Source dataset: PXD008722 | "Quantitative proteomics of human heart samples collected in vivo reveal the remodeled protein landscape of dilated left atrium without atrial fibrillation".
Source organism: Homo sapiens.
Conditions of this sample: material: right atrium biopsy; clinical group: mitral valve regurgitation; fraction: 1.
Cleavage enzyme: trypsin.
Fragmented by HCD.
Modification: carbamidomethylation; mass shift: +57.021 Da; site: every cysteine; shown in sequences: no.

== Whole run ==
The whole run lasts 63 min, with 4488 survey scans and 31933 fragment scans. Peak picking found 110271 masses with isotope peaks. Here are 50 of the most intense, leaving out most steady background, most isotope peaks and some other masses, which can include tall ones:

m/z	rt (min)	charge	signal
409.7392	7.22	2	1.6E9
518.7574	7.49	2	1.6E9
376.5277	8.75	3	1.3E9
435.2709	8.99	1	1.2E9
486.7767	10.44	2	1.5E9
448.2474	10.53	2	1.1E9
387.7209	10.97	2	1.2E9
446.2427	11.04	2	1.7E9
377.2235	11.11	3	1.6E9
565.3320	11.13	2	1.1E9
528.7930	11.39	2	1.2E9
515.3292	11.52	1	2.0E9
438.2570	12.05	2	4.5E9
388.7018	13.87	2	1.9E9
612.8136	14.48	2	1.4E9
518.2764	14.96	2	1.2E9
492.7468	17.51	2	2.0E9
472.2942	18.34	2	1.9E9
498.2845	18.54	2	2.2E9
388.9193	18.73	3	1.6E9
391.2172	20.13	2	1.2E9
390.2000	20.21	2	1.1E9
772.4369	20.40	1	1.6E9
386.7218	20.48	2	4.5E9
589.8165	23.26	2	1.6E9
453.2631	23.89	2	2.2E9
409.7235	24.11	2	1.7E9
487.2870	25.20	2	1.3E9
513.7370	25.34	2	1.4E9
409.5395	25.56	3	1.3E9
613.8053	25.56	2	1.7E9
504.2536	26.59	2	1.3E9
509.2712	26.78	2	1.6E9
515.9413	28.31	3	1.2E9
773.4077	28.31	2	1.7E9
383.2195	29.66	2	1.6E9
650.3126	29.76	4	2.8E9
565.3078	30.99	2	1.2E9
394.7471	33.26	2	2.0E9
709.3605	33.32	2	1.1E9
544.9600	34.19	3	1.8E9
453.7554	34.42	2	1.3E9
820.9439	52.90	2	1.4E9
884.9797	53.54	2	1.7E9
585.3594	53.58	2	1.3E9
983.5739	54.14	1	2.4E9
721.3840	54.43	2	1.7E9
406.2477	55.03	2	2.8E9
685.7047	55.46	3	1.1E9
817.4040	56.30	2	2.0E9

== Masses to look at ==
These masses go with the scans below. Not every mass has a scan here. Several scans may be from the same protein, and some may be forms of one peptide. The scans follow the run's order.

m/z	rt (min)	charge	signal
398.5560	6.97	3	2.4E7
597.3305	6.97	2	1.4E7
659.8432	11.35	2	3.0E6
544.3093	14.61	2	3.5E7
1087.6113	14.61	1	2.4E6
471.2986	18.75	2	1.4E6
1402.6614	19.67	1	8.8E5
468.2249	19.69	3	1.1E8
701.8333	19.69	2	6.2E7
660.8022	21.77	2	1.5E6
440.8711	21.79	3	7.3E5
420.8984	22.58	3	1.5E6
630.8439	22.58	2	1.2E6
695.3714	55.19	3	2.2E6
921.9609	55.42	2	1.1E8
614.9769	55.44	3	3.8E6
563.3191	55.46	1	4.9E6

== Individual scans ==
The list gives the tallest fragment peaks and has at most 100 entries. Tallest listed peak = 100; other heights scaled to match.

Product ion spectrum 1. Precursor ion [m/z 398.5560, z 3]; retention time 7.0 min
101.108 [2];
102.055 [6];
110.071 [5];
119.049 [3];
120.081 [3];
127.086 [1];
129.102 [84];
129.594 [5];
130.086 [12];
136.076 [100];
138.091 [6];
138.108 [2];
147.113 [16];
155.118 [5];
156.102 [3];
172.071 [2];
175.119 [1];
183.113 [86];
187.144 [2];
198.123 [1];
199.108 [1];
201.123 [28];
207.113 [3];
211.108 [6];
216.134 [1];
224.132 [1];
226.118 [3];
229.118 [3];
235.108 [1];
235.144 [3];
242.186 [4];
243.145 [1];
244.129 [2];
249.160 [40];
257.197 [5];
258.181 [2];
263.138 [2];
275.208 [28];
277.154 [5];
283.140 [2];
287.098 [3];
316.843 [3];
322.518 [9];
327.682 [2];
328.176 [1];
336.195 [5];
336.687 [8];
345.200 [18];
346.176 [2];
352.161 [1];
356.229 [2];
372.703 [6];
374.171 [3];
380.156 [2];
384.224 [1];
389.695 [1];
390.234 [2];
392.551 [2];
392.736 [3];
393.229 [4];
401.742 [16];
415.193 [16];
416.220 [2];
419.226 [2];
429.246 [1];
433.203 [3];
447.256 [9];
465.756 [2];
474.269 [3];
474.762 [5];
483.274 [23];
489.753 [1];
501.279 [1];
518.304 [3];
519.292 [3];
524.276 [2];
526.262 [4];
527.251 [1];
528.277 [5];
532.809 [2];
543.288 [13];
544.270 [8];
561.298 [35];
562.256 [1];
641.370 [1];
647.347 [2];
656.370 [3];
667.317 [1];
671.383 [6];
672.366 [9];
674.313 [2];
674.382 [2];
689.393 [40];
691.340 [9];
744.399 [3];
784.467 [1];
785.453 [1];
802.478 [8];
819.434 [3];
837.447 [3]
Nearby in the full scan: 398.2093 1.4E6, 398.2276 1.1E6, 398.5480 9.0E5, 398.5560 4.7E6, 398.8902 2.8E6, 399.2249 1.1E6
Suggested sequence: EVYIKNGDKK
Match confidence: 99%
Assigned peaks: 147.113 (y1), 275.208 (y2), 138.108 (y2 2+), 390.234 (y3), 447.256 (y4), 224.132 (y4 2+), 561.298 (y5), 689.393 (y6), 345.200 (y6 2+), 802.478 (y7), 401.742 (y7 2+), 483.274 (y8 2+), 322.518 (y8 3+), 532.809 (y9 2+), 229.118 (b2), 524.276 (b9 2+), 129.102 (y1-H2O), 130.086 (y1-NH3), 257.197 (y2-H2O), 258.181 (y2-NH3), 129.594 (y2-NH3 2+), 429.246 (y4-H2O), 543.288 (y5-H2O), 544.270 (y5-NH3), 671.383 (y6-H2O), 672.366 (y6-NH3), 336.195 (y6-H2O 2+), 336.687 (y6-NH3 2+), 784.467 (y7-H2O), 785.453 (y7-NH3), 392.736 (y7-H2O 2+), 393.229 (y7-NH3 2+), 474.269 (y8-H2O 2+), 474.762 (y8-NH3 2+), 211.108 (b2-H2O), 374.171 (b3-H2O), 102.055 (a1), 201.123 (a2), 392.551 (prec-H2O 3+), 172.071 (internal-NG), 216.134 (internal-DK-CO), 235.144 (internal-VY-CO), 242.186 (internal-IK), 243.145 (internal-KN), 244.129 (internal-DK), 249.160 (internal-YI-CO), 263.138 (internal-VY), 277.154 (internal-YI), 287.098 (internal-NGD), 356.229 (internal-IKN), 415.193 (internal-KNGD), 519.292 (internal-YIKN), 101.108 (imm. K), 136.076 (imm. Y)

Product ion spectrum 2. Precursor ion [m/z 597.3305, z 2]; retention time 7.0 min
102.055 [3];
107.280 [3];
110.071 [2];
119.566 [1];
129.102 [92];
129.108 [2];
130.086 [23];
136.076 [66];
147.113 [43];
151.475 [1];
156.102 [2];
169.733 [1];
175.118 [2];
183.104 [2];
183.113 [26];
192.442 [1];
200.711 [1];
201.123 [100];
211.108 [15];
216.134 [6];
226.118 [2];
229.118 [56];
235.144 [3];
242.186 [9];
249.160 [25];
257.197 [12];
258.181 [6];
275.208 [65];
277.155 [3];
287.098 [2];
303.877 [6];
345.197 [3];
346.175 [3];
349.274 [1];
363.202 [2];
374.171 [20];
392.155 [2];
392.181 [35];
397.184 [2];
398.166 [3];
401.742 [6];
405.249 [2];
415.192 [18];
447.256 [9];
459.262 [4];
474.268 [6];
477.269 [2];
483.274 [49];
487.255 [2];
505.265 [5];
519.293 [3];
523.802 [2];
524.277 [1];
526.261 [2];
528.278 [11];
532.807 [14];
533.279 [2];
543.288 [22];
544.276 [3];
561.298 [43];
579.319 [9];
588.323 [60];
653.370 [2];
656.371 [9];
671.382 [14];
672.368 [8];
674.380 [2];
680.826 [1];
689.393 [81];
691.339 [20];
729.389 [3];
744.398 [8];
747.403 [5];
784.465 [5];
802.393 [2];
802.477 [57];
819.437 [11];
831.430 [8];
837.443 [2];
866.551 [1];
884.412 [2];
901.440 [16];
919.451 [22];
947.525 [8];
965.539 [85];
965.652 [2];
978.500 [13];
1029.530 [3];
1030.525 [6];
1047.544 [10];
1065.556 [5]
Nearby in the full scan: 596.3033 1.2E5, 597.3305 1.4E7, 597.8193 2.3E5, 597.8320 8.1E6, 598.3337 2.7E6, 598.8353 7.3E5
Same neutral mass as scan 1, in a different charge state and at about the same time. Shared peaks include that scan's y4, y5, y6, y6 2+, y7, y7 2+, y8 2+ and y9 2+.
Suggested sequence: EVYIKNGDKK
Match confidence: 99%
Assigned peaks: 147.113 (y1), 275.208 (y2), 447.256 (y4), 561.298 (y5), 689.393 (y6), 345.197 (y6 2+), 802.477 (y7), 401.742 (y7 2+), 965.539 (y8), 483.274 (y8 2+), 532.807 (y9 2+), 229.118 (b2), 392.181 (b3), 505.265 (b4), 747.403 (b6), 919.451 (b8), 1047.544 (b9), 524.277 (b9 2+), 129.102 (y1-H2O), 130.086 (y1-NH3), 257.197 (y2-H2O), 258.181 (y2-NH3), 543.288 (y5-H2O), 544.276 (y5-NH3), 671.382 (y6-H2O), 672.368 (y6-NH3), 784.465 (y7-H2O), 947.525 (y8-H2O), 474.268 (y8-H2O 2+), 523.802 (y9-H2O 2+), 211.108 (b2-H2O), 374.171 (b3-H2O), 487.255 (b4-H2O), 729.389 (b6-H2O), 901.440 (b8-H2O), 1029.530 (b9-H2O), 1030.525 (b9-NH3), 102.055 (a1), 201.123 (a2), 477.269 (a4), 588.323 (prec-H2O 2+), 242.186 (internal-IK), 249.160 (internal-YI-CO), 277.155 (internal-YI), 287.098 (internal-NGD), 405.249 (internal-YIK), 415.192 (internal-KNGD), 519.293 (internal-YIKN), 136.076 (imm. Y)

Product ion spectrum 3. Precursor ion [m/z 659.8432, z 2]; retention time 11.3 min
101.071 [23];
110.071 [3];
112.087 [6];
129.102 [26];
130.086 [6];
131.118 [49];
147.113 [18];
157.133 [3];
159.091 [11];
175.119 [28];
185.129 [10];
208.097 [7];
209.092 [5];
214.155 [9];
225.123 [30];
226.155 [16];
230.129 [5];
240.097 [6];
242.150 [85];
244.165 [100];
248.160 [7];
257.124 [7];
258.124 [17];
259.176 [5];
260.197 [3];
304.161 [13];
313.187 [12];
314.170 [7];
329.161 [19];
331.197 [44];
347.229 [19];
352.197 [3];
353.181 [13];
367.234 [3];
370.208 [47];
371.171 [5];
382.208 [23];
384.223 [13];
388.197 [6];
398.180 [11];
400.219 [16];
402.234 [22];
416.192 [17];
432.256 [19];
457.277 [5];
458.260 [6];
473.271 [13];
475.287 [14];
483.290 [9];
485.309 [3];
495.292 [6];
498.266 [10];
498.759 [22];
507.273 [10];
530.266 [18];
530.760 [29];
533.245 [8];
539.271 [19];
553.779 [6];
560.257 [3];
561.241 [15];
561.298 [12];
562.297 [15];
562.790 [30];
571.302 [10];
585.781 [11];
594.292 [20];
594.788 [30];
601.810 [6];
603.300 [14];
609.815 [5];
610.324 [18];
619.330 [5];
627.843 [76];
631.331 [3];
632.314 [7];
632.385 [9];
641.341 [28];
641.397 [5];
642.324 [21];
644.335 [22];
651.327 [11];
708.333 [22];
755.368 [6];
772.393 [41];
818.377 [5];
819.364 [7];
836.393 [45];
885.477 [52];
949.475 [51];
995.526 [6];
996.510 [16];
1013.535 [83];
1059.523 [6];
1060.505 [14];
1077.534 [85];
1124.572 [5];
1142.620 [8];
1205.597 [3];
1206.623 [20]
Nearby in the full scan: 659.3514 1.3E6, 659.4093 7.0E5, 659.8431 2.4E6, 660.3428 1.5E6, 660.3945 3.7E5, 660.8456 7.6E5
Suggested sequence: LQQLQM(+15.99)EKER
Match confidence: 99%
Assigned peaks: 175.119 (y1), 304.161 (y2), 432.256 (y3), 561.298 (y4), 708.333 (y5), 836.393 (y6), 949.475 (y7), 1077.534 (y8), 539.271 (y8 2+), 1205.597 (y9), 603.300 (y9 2+), 242.150 (b2), 370.208 (b3), 483.290 (b4), 644.335 (y5-CH4SO), 772.393 (y6-CH4SO), 818.377 (y6-H2O), 819.364 (y6-NH3), 885.477 (y7-CH4SO), 1013.535 (y8-CH4SO), 1059.523 (y8-H2O), 1060.505 (y8-NH3), 507.273 (y8-CH4SO 2+), 530.266 (y8-H2O 2+), 530.760 (y8-NH3 2+), 571.302 (y9-CH4SO 2+), 594.292 (y9-H2O 2+), 594.788 (y9-NH3 2+), 225.123 (b2-NH3), 352.197 (b3-H2O), 353.181 (b3-NH3), 214.155 (a2), 627.843 (prec-CH4SO 2+), 651.327 (prec-NH3 2+), 498.266 (internal-QQLQ), 101.071 (imm. Q), 112.087 (imm. R-NH3)

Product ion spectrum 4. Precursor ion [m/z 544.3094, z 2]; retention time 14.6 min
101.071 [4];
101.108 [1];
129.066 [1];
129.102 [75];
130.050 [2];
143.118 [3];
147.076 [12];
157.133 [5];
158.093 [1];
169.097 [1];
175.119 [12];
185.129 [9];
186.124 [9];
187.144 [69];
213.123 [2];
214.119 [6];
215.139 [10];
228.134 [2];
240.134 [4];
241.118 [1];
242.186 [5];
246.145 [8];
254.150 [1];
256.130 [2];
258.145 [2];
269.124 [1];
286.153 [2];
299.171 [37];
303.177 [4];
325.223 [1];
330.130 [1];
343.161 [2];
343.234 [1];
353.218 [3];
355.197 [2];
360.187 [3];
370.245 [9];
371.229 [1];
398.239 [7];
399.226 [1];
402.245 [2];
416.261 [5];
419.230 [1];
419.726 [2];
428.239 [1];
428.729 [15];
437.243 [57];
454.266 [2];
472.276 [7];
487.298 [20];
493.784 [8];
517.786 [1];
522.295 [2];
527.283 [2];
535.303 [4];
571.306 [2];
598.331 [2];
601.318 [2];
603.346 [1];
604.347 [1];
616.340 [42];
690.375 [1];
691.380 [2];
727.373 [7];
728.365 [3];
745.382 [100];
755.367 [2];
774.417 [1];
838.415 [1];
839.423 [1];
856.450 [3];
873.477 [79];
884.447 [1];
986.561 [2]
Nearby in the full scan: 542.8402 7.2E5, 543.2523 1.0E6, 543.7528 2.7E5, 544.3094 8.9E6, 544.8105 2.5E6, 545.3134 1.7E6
Suggested sequence: TLKEEALQR
Match confidence: 99%
Assigned peaks: 175.119 (y1), 303.177 (y2), 416.261 (y3), 487.298 (y4), 616.340 (y5), 745.382 (y6), 873.477 (y7), 437.243 (y7 2+), 986.561 (y8), 493.784 (y8 2+), 215.139 (b2), 343.234 (b3), 472.276 (b4), 601.318 (b5), 158.093 (y1-NH3), 286.153 (y2-NH3), 598.331 (y5-H2O), 727.373 (y6-H2O), 856.450 (y7-NH3), 428.239 (y7-H2O 2+), 428.729 (y7-NH3 2+), 325.223 (b3-H2O), 454.266 (b4-H2O), 187.144 (a2), 535.303 (prec-H2O 2+), 157.133 (internal-AL-CO), 185.129 (internal-AL), 240.134 (internal-KE-H2O), 242.186 (internal-LK), 258.145 (internal-KE), 330.130 (internal-EEA), 353.218 (internal-LKE-H2O), 371.229 (internal-LKE), 101.071 (imm. Q), 101.108 (imm. K)

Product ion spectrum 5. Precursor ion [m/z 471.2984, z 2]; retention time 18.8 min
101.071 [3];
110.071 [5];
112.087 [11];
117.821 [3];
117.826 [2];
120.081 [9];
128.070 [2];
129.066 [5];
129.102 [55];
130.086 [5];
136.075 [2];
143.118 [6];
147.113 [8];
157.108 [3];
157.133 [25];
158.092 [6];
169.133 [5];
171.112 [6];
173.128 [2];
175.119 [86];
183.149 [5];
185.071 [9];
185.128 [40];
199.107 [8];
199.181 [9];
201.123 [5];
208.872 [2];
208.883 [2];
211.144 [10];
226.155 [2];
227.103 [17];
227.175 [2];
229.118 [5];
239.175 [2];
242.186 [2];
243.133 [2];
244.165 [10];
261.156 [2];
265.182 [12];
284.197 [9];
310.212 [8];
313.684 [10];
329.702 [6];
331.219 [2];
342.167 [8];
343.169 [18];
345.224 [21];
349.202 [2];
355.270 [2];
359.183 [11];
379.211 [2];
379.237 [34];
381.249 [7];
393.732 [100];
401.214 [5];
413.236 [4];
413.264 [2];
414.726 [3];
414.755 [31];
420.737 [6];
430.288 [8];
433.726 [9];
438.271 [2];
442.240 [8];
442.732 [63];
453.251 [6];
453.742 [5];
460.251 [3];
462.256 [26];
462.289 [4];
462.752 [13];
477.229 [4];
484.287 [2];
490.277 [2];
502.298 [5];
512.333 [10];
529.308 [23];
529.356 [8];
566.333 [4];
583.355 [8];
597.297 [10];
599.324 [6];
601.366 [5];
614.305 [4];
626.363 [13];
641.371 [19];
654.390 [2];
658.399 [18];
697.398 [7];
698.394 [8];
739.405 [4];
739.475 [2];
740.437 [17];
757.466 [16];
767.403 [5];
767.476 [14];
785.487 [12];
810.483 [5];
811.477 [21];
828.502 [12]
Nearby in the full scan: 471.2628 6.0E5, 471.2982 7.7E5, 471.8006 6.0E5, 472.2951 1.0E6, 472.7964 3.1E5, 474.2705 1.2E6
Suggested sequence: IAVEVVRR
Match confidence: 99%
Assigned peaks: 175.119 (y1), 331.219 (y2), 430.288 (y3), 529.356 (y4), 265.182 (y4 2+), 658.399 (y5), 329.702 (y5 2+), 757.466 (y6), 379.237 (y6 2+), 828.502 (y7), 414.755 (y7 2+), 185.128 (b2), 284.197 (b3), 413.236 (b4), 767.476 (b7), 157.108 (y1-H2O), 158.092 (y1-NH3), 413.264 (y3-NH3), 512.333 (y4-NH3), 641.371 (y5-NH3), 740.437 (y6-NH3), 811.477 (y7-NH3), 157.133 (a2), 462.289 (prec-H2O 2+), 484.287 (internal-EVVR), 112.087 (imm. R-NH3)

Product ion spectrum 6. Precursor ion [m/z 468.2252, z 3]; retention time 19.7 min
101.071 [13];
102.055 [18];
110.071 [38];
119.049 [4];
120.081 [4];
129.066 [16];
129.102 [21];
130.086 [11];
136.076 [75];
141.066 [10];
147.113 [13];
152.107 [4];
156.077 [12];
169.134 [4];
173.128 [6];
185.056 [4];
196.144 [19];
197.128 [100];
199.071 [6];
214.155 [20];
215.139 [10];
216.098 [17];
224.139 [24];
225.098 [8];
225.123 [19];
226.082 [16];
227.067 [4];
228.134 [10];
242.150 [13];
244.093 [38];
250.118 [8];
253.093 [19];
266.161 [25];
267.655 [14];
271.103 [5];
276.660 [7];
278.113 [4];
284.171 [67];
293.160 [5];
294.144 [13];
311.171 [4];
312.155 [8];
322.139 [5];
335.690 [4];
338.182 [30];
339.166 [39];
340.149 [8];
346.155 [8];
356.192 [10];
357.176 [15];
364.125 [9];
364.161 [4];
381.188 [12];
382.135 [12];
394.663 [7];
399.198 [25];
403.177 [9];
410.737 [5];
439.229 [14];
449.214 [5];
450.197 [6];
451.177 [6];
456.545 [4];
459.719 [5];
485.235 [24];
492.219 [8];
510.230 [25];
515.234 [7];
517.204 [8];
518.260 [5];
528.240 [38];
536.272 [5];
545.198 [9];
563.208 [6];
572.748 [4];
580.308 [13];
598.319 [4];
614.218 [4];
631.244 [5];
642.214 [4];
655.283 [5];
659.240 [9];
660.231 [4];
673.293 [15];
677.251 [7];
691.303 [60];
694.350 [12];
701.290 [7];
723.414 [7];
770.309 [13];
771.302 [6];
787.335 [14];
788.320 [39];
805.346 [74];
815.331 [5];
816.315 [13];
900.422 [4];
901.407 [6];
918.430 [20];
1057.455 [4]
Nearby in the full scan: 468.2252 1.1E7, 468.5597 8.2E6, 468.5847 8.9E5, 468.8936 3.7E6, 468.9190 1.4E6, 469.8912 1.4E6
Suggested sequence: QLNEINYEDHK
Match confidence: 99%
Assigned peaks: 147.113 (y1), 284.171 (y2), 399.198 (y3), 528.240 (y4), 691.303 (y5), 346.155 (y5 2+), 805.346 (y6), 403.177 (y6 2+), 918.430 (y7), 459.719 (y7 2+), 242.150 (b2), 356.192 (b3), 485.235 (b4), 598.319 (b5), 129.102 (y1-H2O), 130.086 (y1-NH3), 266.161 (y2-H2O), 381.188 (y3-H2O), 510.230 (y4-H2O), 673.293 (y5-H2O), 787.335 (y6-H2O), 788.320 (y6-NH3), 394.663 (y6-NH3 2+), 900.422 (y7-H2O), 901.407 (y7-NH3), 515.234 (y8-H2O 2+), 572.748 (y9-NH3 2+), 224.139 (b2-H2O), 225.123 (b2-NH3), 338.182 (b3-H2O), 339.166 (b3-NH3), 580.308 (b5-H2O), 694.350 (b6-H2O), 101.071 (a1), 214.155 (a2), 216.098 (internal-NE-CO), 225.098 (internal-DH-CO), 226.082 (internal-NE-H2O), 228.134 (internal-LN), 244.093 (internal-NE), 250.118 (internal-NY-CO), 253.093 (internal-DH), 278.113 (internal-NY), 357.176 (internal-LNE), 364.125 (internal-EDH-H2O), 382.135 (internal-EDH), 545.198 (internal-YEDH), 102.055 (imm. E), 110.071 (imm. H), 136.076 (imm. Y)

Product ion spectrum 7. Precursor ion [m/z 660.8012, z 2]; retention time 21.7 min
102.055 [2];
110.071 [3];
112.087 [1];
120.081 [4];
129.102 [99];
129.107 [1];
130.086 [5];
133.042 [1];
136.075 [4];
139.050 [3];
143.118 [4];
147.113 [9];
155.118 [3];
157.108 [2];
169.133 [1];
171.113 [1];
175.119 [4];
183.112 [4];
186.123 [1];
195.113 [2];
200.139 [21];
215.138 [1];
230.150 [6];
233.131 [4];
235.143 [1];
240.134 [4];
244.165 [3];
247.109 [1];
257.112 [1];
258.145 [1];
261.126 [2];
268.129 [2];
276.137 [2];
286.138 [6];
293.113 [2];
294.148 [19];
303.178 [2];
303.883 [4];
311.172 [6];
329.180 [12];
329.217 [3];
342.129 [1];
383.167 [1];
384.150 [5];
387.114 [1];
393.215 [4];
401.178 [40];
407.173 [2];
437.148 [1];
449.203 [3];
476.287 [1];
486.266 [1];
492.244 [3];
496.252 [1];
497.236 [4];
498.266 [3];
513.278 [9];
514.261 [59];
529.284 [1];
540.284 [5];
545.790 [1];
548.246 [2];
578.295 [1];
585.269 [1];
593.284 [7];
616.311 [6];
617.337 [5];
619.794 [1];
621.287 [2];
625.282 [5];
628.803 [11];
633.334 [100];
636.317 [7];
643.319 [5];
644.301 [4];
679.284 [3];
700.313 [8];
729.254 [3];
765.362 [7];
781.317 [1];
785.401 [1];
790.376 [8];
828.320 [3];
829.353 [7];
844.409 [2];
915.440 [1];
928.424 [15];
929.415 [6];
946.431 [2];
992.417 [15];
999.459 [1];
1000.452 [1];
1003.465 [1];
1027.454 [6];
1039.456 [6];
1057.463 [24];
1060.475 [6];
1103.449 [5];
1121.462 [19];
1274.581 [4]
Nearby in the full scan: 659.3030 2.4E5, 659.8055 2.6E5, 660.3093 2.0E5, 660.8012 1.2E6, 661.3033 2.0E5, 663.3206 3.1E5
Suggested sequence: AKEYECFVM(+15.99)K
Match confidence: 99%
Assigned peaks: 147.113 (y1), 294.148 (y2), 393.215 (y3), 540.284 (y4), 700.313 (y5), 829.353 (y6), 992.417 (y7), 1121.462 (y8), 625.282 (y9 2+), 200.139 (b2), 329.180 (b3), 492.244 (b4), 621.287 (b5), 781.317 (b6), 1027.454 (b8), 129.102 (y1-H2O), 130.086 (y1-NH3), 230.150 (y2-CH4SO), 276.137 (y2-H2O), 329.217 (y3-CH4SO), 476.287 (y4-CH4SO), 636.317 (y5-CH4SO), 765.362 (y6-CH4SO), 928.424 (y7-CH4SO), 1057.463 (y8-CH4SO), 1103.449 (y8-H2O), 593.284 (y9-CH4SO 2+), 183.112 (b2-NH3), 311.172 (b3-H2O), 999.459 (a8), 628.803 (prec-CH4SO 2+), 407.173 (internal-CFV), 437.148 (internal-ECF), 102.055 (imm. E), 120.081 (imm. F), 133.042 (imm. C(cam)), 136.075 (imm. Y)

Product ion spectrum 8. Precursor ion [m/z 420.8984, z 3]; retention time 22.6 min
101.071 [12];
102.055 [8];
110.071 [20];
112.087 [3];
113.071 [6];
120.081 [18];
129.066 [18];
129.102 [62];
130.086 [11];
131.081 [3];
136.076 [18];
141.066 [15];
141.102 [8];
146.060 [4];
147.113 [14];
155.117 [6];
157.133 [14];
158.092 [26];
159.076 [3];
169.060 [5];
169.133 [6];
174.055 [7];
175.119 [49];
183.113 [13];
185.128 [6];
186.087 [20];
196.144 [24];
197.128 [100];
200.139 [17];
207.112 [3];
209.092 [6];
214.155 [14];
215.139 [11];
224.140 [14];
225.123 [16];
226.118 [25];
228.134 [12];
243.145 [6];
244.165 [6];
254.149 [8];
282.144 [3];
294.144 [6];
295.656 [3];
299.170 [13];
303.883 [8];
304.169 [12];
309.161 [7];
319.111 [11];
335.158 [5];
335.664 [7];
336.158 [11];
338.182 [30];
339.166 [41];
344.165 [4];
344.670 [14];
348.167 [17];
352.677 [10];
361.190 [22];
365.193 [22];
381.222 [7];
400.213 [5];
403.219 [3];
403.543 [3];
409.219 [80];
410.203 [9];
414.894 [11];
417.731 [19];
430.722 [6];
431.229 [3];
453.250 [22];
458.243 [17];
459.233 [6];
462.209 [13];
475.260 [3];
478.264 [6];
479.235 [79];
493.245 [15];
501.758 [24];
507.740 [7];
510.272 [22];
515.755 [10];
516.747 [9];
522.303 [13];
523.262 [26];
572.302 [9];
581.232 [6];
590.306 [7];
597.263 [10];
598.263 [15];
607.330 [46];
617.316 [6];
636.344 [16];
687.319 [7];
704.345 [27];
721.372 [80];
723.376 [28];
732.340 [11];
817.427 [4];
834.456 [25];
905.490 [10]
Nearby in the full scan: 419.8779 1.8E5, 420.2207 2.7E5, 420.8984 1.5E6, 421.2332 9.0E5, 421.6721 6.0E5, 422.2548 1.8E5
Suggested sequence: QLNALNKNW(+3.99)R
Match confidence: 90%
Assigned peaks: 175.119 (y1), 365.193 (y2), 479.235 (y3), 607.330 (y4), 304.169 (y4 2+), 721.372 (y5), 361.190 (y5 2+), 834.456 (y6), 417.731 (y6 2+), 905.490 (y7), 453.250 (y7 2+), 510.272 (y8 2+), 158.092 (y1-NH3), 348.167 (y2-NH3), 462.209 (y3-NH3), 590.306 (y4-NH3), 295.656 (y4-NH3 2+), 704.345 (y5-NH3), 352.677 (y5-NH3 2+), 817.427 (y6-NH3), 501.758 (y8-NH3 2+), 224.140 (b2-H2O), 225.123 (b2-NH3), 338.182 (b3-H2O), 339.166 (b3-NH3), 409.219 (b4-H2O), 410.203 (b4-NH3), 522.303 (b5-H2O), 636.344 (b6-H2O), 101.071 (a1), 214.155 (a2), 414.894 (prec-H2O 3+), 157.133 (internal-AL-CO), 185.128 (internal-AL), 186.087 (internal-NA), 200.139 (internal-LN-CO), 228.134 (internal-LN), 243.145 (internal-NK), 299.170 (internal-LNA), 112.087 (imm. R-NH3)

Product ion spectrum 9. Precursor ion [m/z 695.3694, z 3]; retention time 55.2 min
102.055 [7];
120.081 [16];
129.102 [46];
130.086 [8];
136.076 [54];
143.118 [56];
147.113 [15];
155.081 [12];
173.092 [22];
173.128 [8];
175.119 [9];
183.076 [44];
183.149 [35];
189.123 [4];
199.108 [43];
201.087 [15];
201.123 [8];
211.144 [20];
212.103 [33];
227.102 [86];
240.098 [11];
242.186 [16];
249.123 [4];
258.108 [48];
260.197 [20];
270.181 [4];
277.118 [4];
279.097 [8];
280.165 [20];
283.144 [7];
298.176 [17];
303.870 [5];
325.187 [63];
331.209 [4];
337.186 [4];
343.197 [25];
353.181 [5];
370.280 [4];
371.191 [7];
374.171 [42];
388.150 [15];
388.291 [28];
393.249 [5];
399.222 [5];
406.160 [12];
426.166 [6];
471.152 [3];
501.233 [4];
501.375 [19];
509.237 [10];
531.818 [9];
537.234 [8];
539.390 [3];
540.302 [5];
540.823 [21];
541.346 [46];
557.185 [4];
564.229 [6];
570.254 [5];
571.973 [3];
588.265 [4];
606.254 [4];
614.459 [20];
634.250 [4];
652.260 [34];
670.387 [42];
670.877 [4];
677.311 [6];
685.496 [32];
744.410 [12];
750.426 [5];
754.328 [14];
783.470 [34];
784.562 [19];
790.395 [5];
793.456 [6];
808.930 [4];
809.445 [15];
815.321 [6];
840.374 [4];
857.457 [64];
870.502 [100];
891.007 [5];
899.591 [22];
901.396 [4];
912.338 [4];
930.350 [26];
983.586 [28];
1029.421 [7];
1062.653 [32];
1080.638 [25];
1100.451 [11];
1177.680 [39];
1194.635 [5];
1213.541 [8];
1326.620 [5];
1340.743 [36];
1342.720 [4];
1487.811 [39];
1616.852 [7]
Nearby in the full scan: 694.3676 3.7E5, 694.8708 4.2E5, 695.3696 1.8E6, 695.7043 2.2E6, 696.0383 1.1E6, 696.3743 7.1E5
Suggested sequence: EAGIPEFYDYDVALIKLK
Match confidence: 99%
Assigned peaks: 147.113 (y1), 260.197 (y2), 388.291 (y3), 501.375 (y4), 614.459 (y5), 685.496 (y6), 784.562 (y7), 899.591 (y8), 1062.653 (y9), 1177.680 (y10), 1340.743 (y11), 670.877 (y11 2+), 1487.811 (y12), 744.410 (y12 2+), 1616.852 (y13), 808.930 (y13 2+), 857.457 (y14 2+), 201.087 (b2), 258.108 (b3), 371.191 (b4), 129.102 (y1-H2O), 130.086 (y1-NH3), 242.186 (y2-H2O), 370.280 (y3-H2O), 183.076 (b2-H2O), 240.098 (b3-H2O), 353.181 (b4-H2O), 102.055 (a1), 173.092 (a2), 343.197 (a4), 374.171 (internal-PEF), 399.222 (internal-DVAL), 426.166 (internal-FYD), 537.234 (internal-PEFY), 557.185 (internal-YDYD), 652.260 (internal-PEFYD), 815.321 (internal-PEFYDY), 120.081 (imm. F), 136.076 (imm. Y)

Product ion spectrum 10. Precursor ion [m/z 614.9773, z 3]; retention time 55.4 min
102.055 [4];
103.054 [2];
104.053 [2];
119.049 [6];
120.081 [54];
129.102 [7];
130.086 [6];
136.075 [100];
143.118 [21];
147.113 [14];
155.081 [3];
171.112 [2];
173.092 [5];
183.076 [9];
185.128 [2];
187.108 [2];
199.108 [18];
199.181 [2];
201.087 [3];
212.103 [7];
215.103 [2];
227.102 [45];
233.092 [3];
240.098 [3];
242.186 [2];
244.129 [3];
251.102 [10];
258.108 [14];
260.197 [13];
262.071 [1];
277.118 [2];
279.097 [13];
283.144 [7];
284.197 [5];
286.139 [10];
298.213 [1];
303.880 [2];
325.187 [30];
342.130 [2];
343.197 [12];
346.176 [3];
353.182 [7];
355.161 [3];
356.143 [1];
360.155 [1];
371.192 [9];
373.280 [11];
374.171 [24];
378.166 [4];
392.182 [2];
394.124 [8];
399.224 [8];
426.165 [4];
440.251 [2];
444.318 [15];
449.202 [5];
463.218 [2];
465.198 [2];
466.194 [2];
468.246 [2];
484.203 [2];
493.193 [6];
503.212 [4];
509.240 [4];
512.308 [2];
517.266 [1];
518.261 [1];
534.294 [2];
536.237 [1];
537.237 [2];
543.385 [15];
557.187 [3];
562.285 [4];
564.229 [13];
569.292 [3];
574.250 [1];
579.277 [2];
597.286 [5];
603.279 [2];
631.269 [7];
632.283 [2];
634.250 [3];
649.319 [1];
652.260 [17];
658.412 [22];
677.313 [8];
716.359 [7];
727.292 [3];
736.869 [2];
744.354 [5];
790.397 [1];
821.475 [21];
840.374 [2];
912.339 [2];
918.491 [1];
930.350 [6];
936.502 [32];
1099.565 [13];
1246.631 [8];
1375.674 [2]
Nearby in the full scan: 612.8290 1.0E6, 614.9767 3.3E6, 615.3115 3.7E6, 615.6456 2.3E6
Relative to scan 9, this peptide measures about 241.18 Da lighter. The peaks in common include scan 9's b2, b3, b4, y1 and y2. Moved by the same mass: scan 9's y5 to 373.280 (y3 here), y6 to 444.318 (y4 here), y7 to 543.385 (y5 here), y8 to 658.412 (y6 here), y9 to 821.475 (y7 here).
Suggested sequence: EAGIPEFYDYDVALIK
Match confidence: 99%
Assigned peaks: 147.113 (y1), 260.197 (y2), 373.280 (y3), 444.318 (y4), 543.385 (y5), 658.412 (y6), 821.475 (y7), 936.502 (y8), 1099.565 (y9), 1246.631 (y10), 1375.674 (y11), 736.869 (y12 2+), 201.087 (b2), 258.108 (b3), 371.192 (b4), 468.246 (b5), 597.286 (b6), 744.354 (b7), 129.102 (y1-H2O), 130.086 (y1-NH3), 242.186 (y2-H2O), 918.491 (y8-H2O), 183.076 (b2-H2O), 240.098 (b3-H2O), 353.182 (b4-H2O), 579.277 (b6-H2O), 102.055 (a1), 173.092 (a2), 343.197 (a4), 440.251 (a5), 569.292 (a6), 716.359 (a7), 143.118 (internal-GI-CO), 171.112 (internal-GI), 185.128 (internal-AL), 187.108 (internal-DV-CO), 199.108 (internal-PE-CO), 215.103 (internal-DV), 227.102 (internal-PE), 251.102 (internal-YD-CO), 277.118 (internal-EF), 279.097 (internal-YD), 284.197 (internal-VAL), 286.139 (internal-DVA), 298.213 (internal-ALI), 374.171 (internal-PEF), 378.166 (internal-YDV), 394.124 (internal-DYD), 399.224 (internal-DVAL), 426.165 (internal-FYD), 449.202 (internal-YDVA), 493.193 (internal-DYDV), 537.237 (internal-PEFY), 557.187 (internal-YDYD), 652.260 (internal-PEFYD), 120.081 (imm. F), 136.075 (imm. Y)

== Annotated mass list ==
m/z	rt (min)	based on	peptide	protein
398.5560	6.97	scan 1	EVYIKNGDKK	CFB
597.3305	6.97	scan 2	EVYIKNGDKK	CFB
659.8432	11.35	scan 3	LQQLQM(+15.99)EKER	YAP1
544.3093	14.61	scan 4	TLKEEALQR	TXLNB
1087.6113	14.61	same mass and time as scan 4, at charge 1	TLKEEALQR	TXLNB
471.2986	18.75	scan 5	IAVEVVRR	NUBPL
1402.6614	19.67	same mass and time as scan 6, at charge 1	QLNEINYEDHK	CFB
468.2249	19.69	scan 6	QLNEINYEDHK	CFB
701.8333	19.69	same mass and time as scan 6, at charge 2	QLNEINYEDHK	CFB
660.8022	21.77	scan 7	AKEYECFVM(+15.99)K	TXLNB
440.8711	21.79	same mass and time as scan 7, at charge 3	AKEYECFVM(+15.99)K	TXLNB
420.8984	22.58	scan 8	QLNALNKNW(+3.99)R	AKR1A1
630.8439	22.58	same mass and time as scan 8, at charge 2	QLNALNKNW(+3.99)R	AKR1A1
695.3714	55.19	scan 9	EAGIPEFYDYDVALIKLK	CFB
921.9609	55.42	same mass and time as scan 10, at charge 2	EAGIPEFYDYDVALIK	CFB
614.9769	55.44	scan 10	EAGIPEFYDYDVALIK	CFB
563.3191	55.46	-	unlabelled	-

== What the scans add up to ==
- Scans 1, 2, 6, 9 and 10: 4 peptides of Complement factor B (CFB, P00751). These scans cover residues 338-348, 566-583 and 644-653 of its 764 residues.
- Scans 4 and 7: 2 peptides of Beta-taxilin (TXLNB, Q8N3L3). These scans cover residues 227-235 and 427-436 of its 684 residues.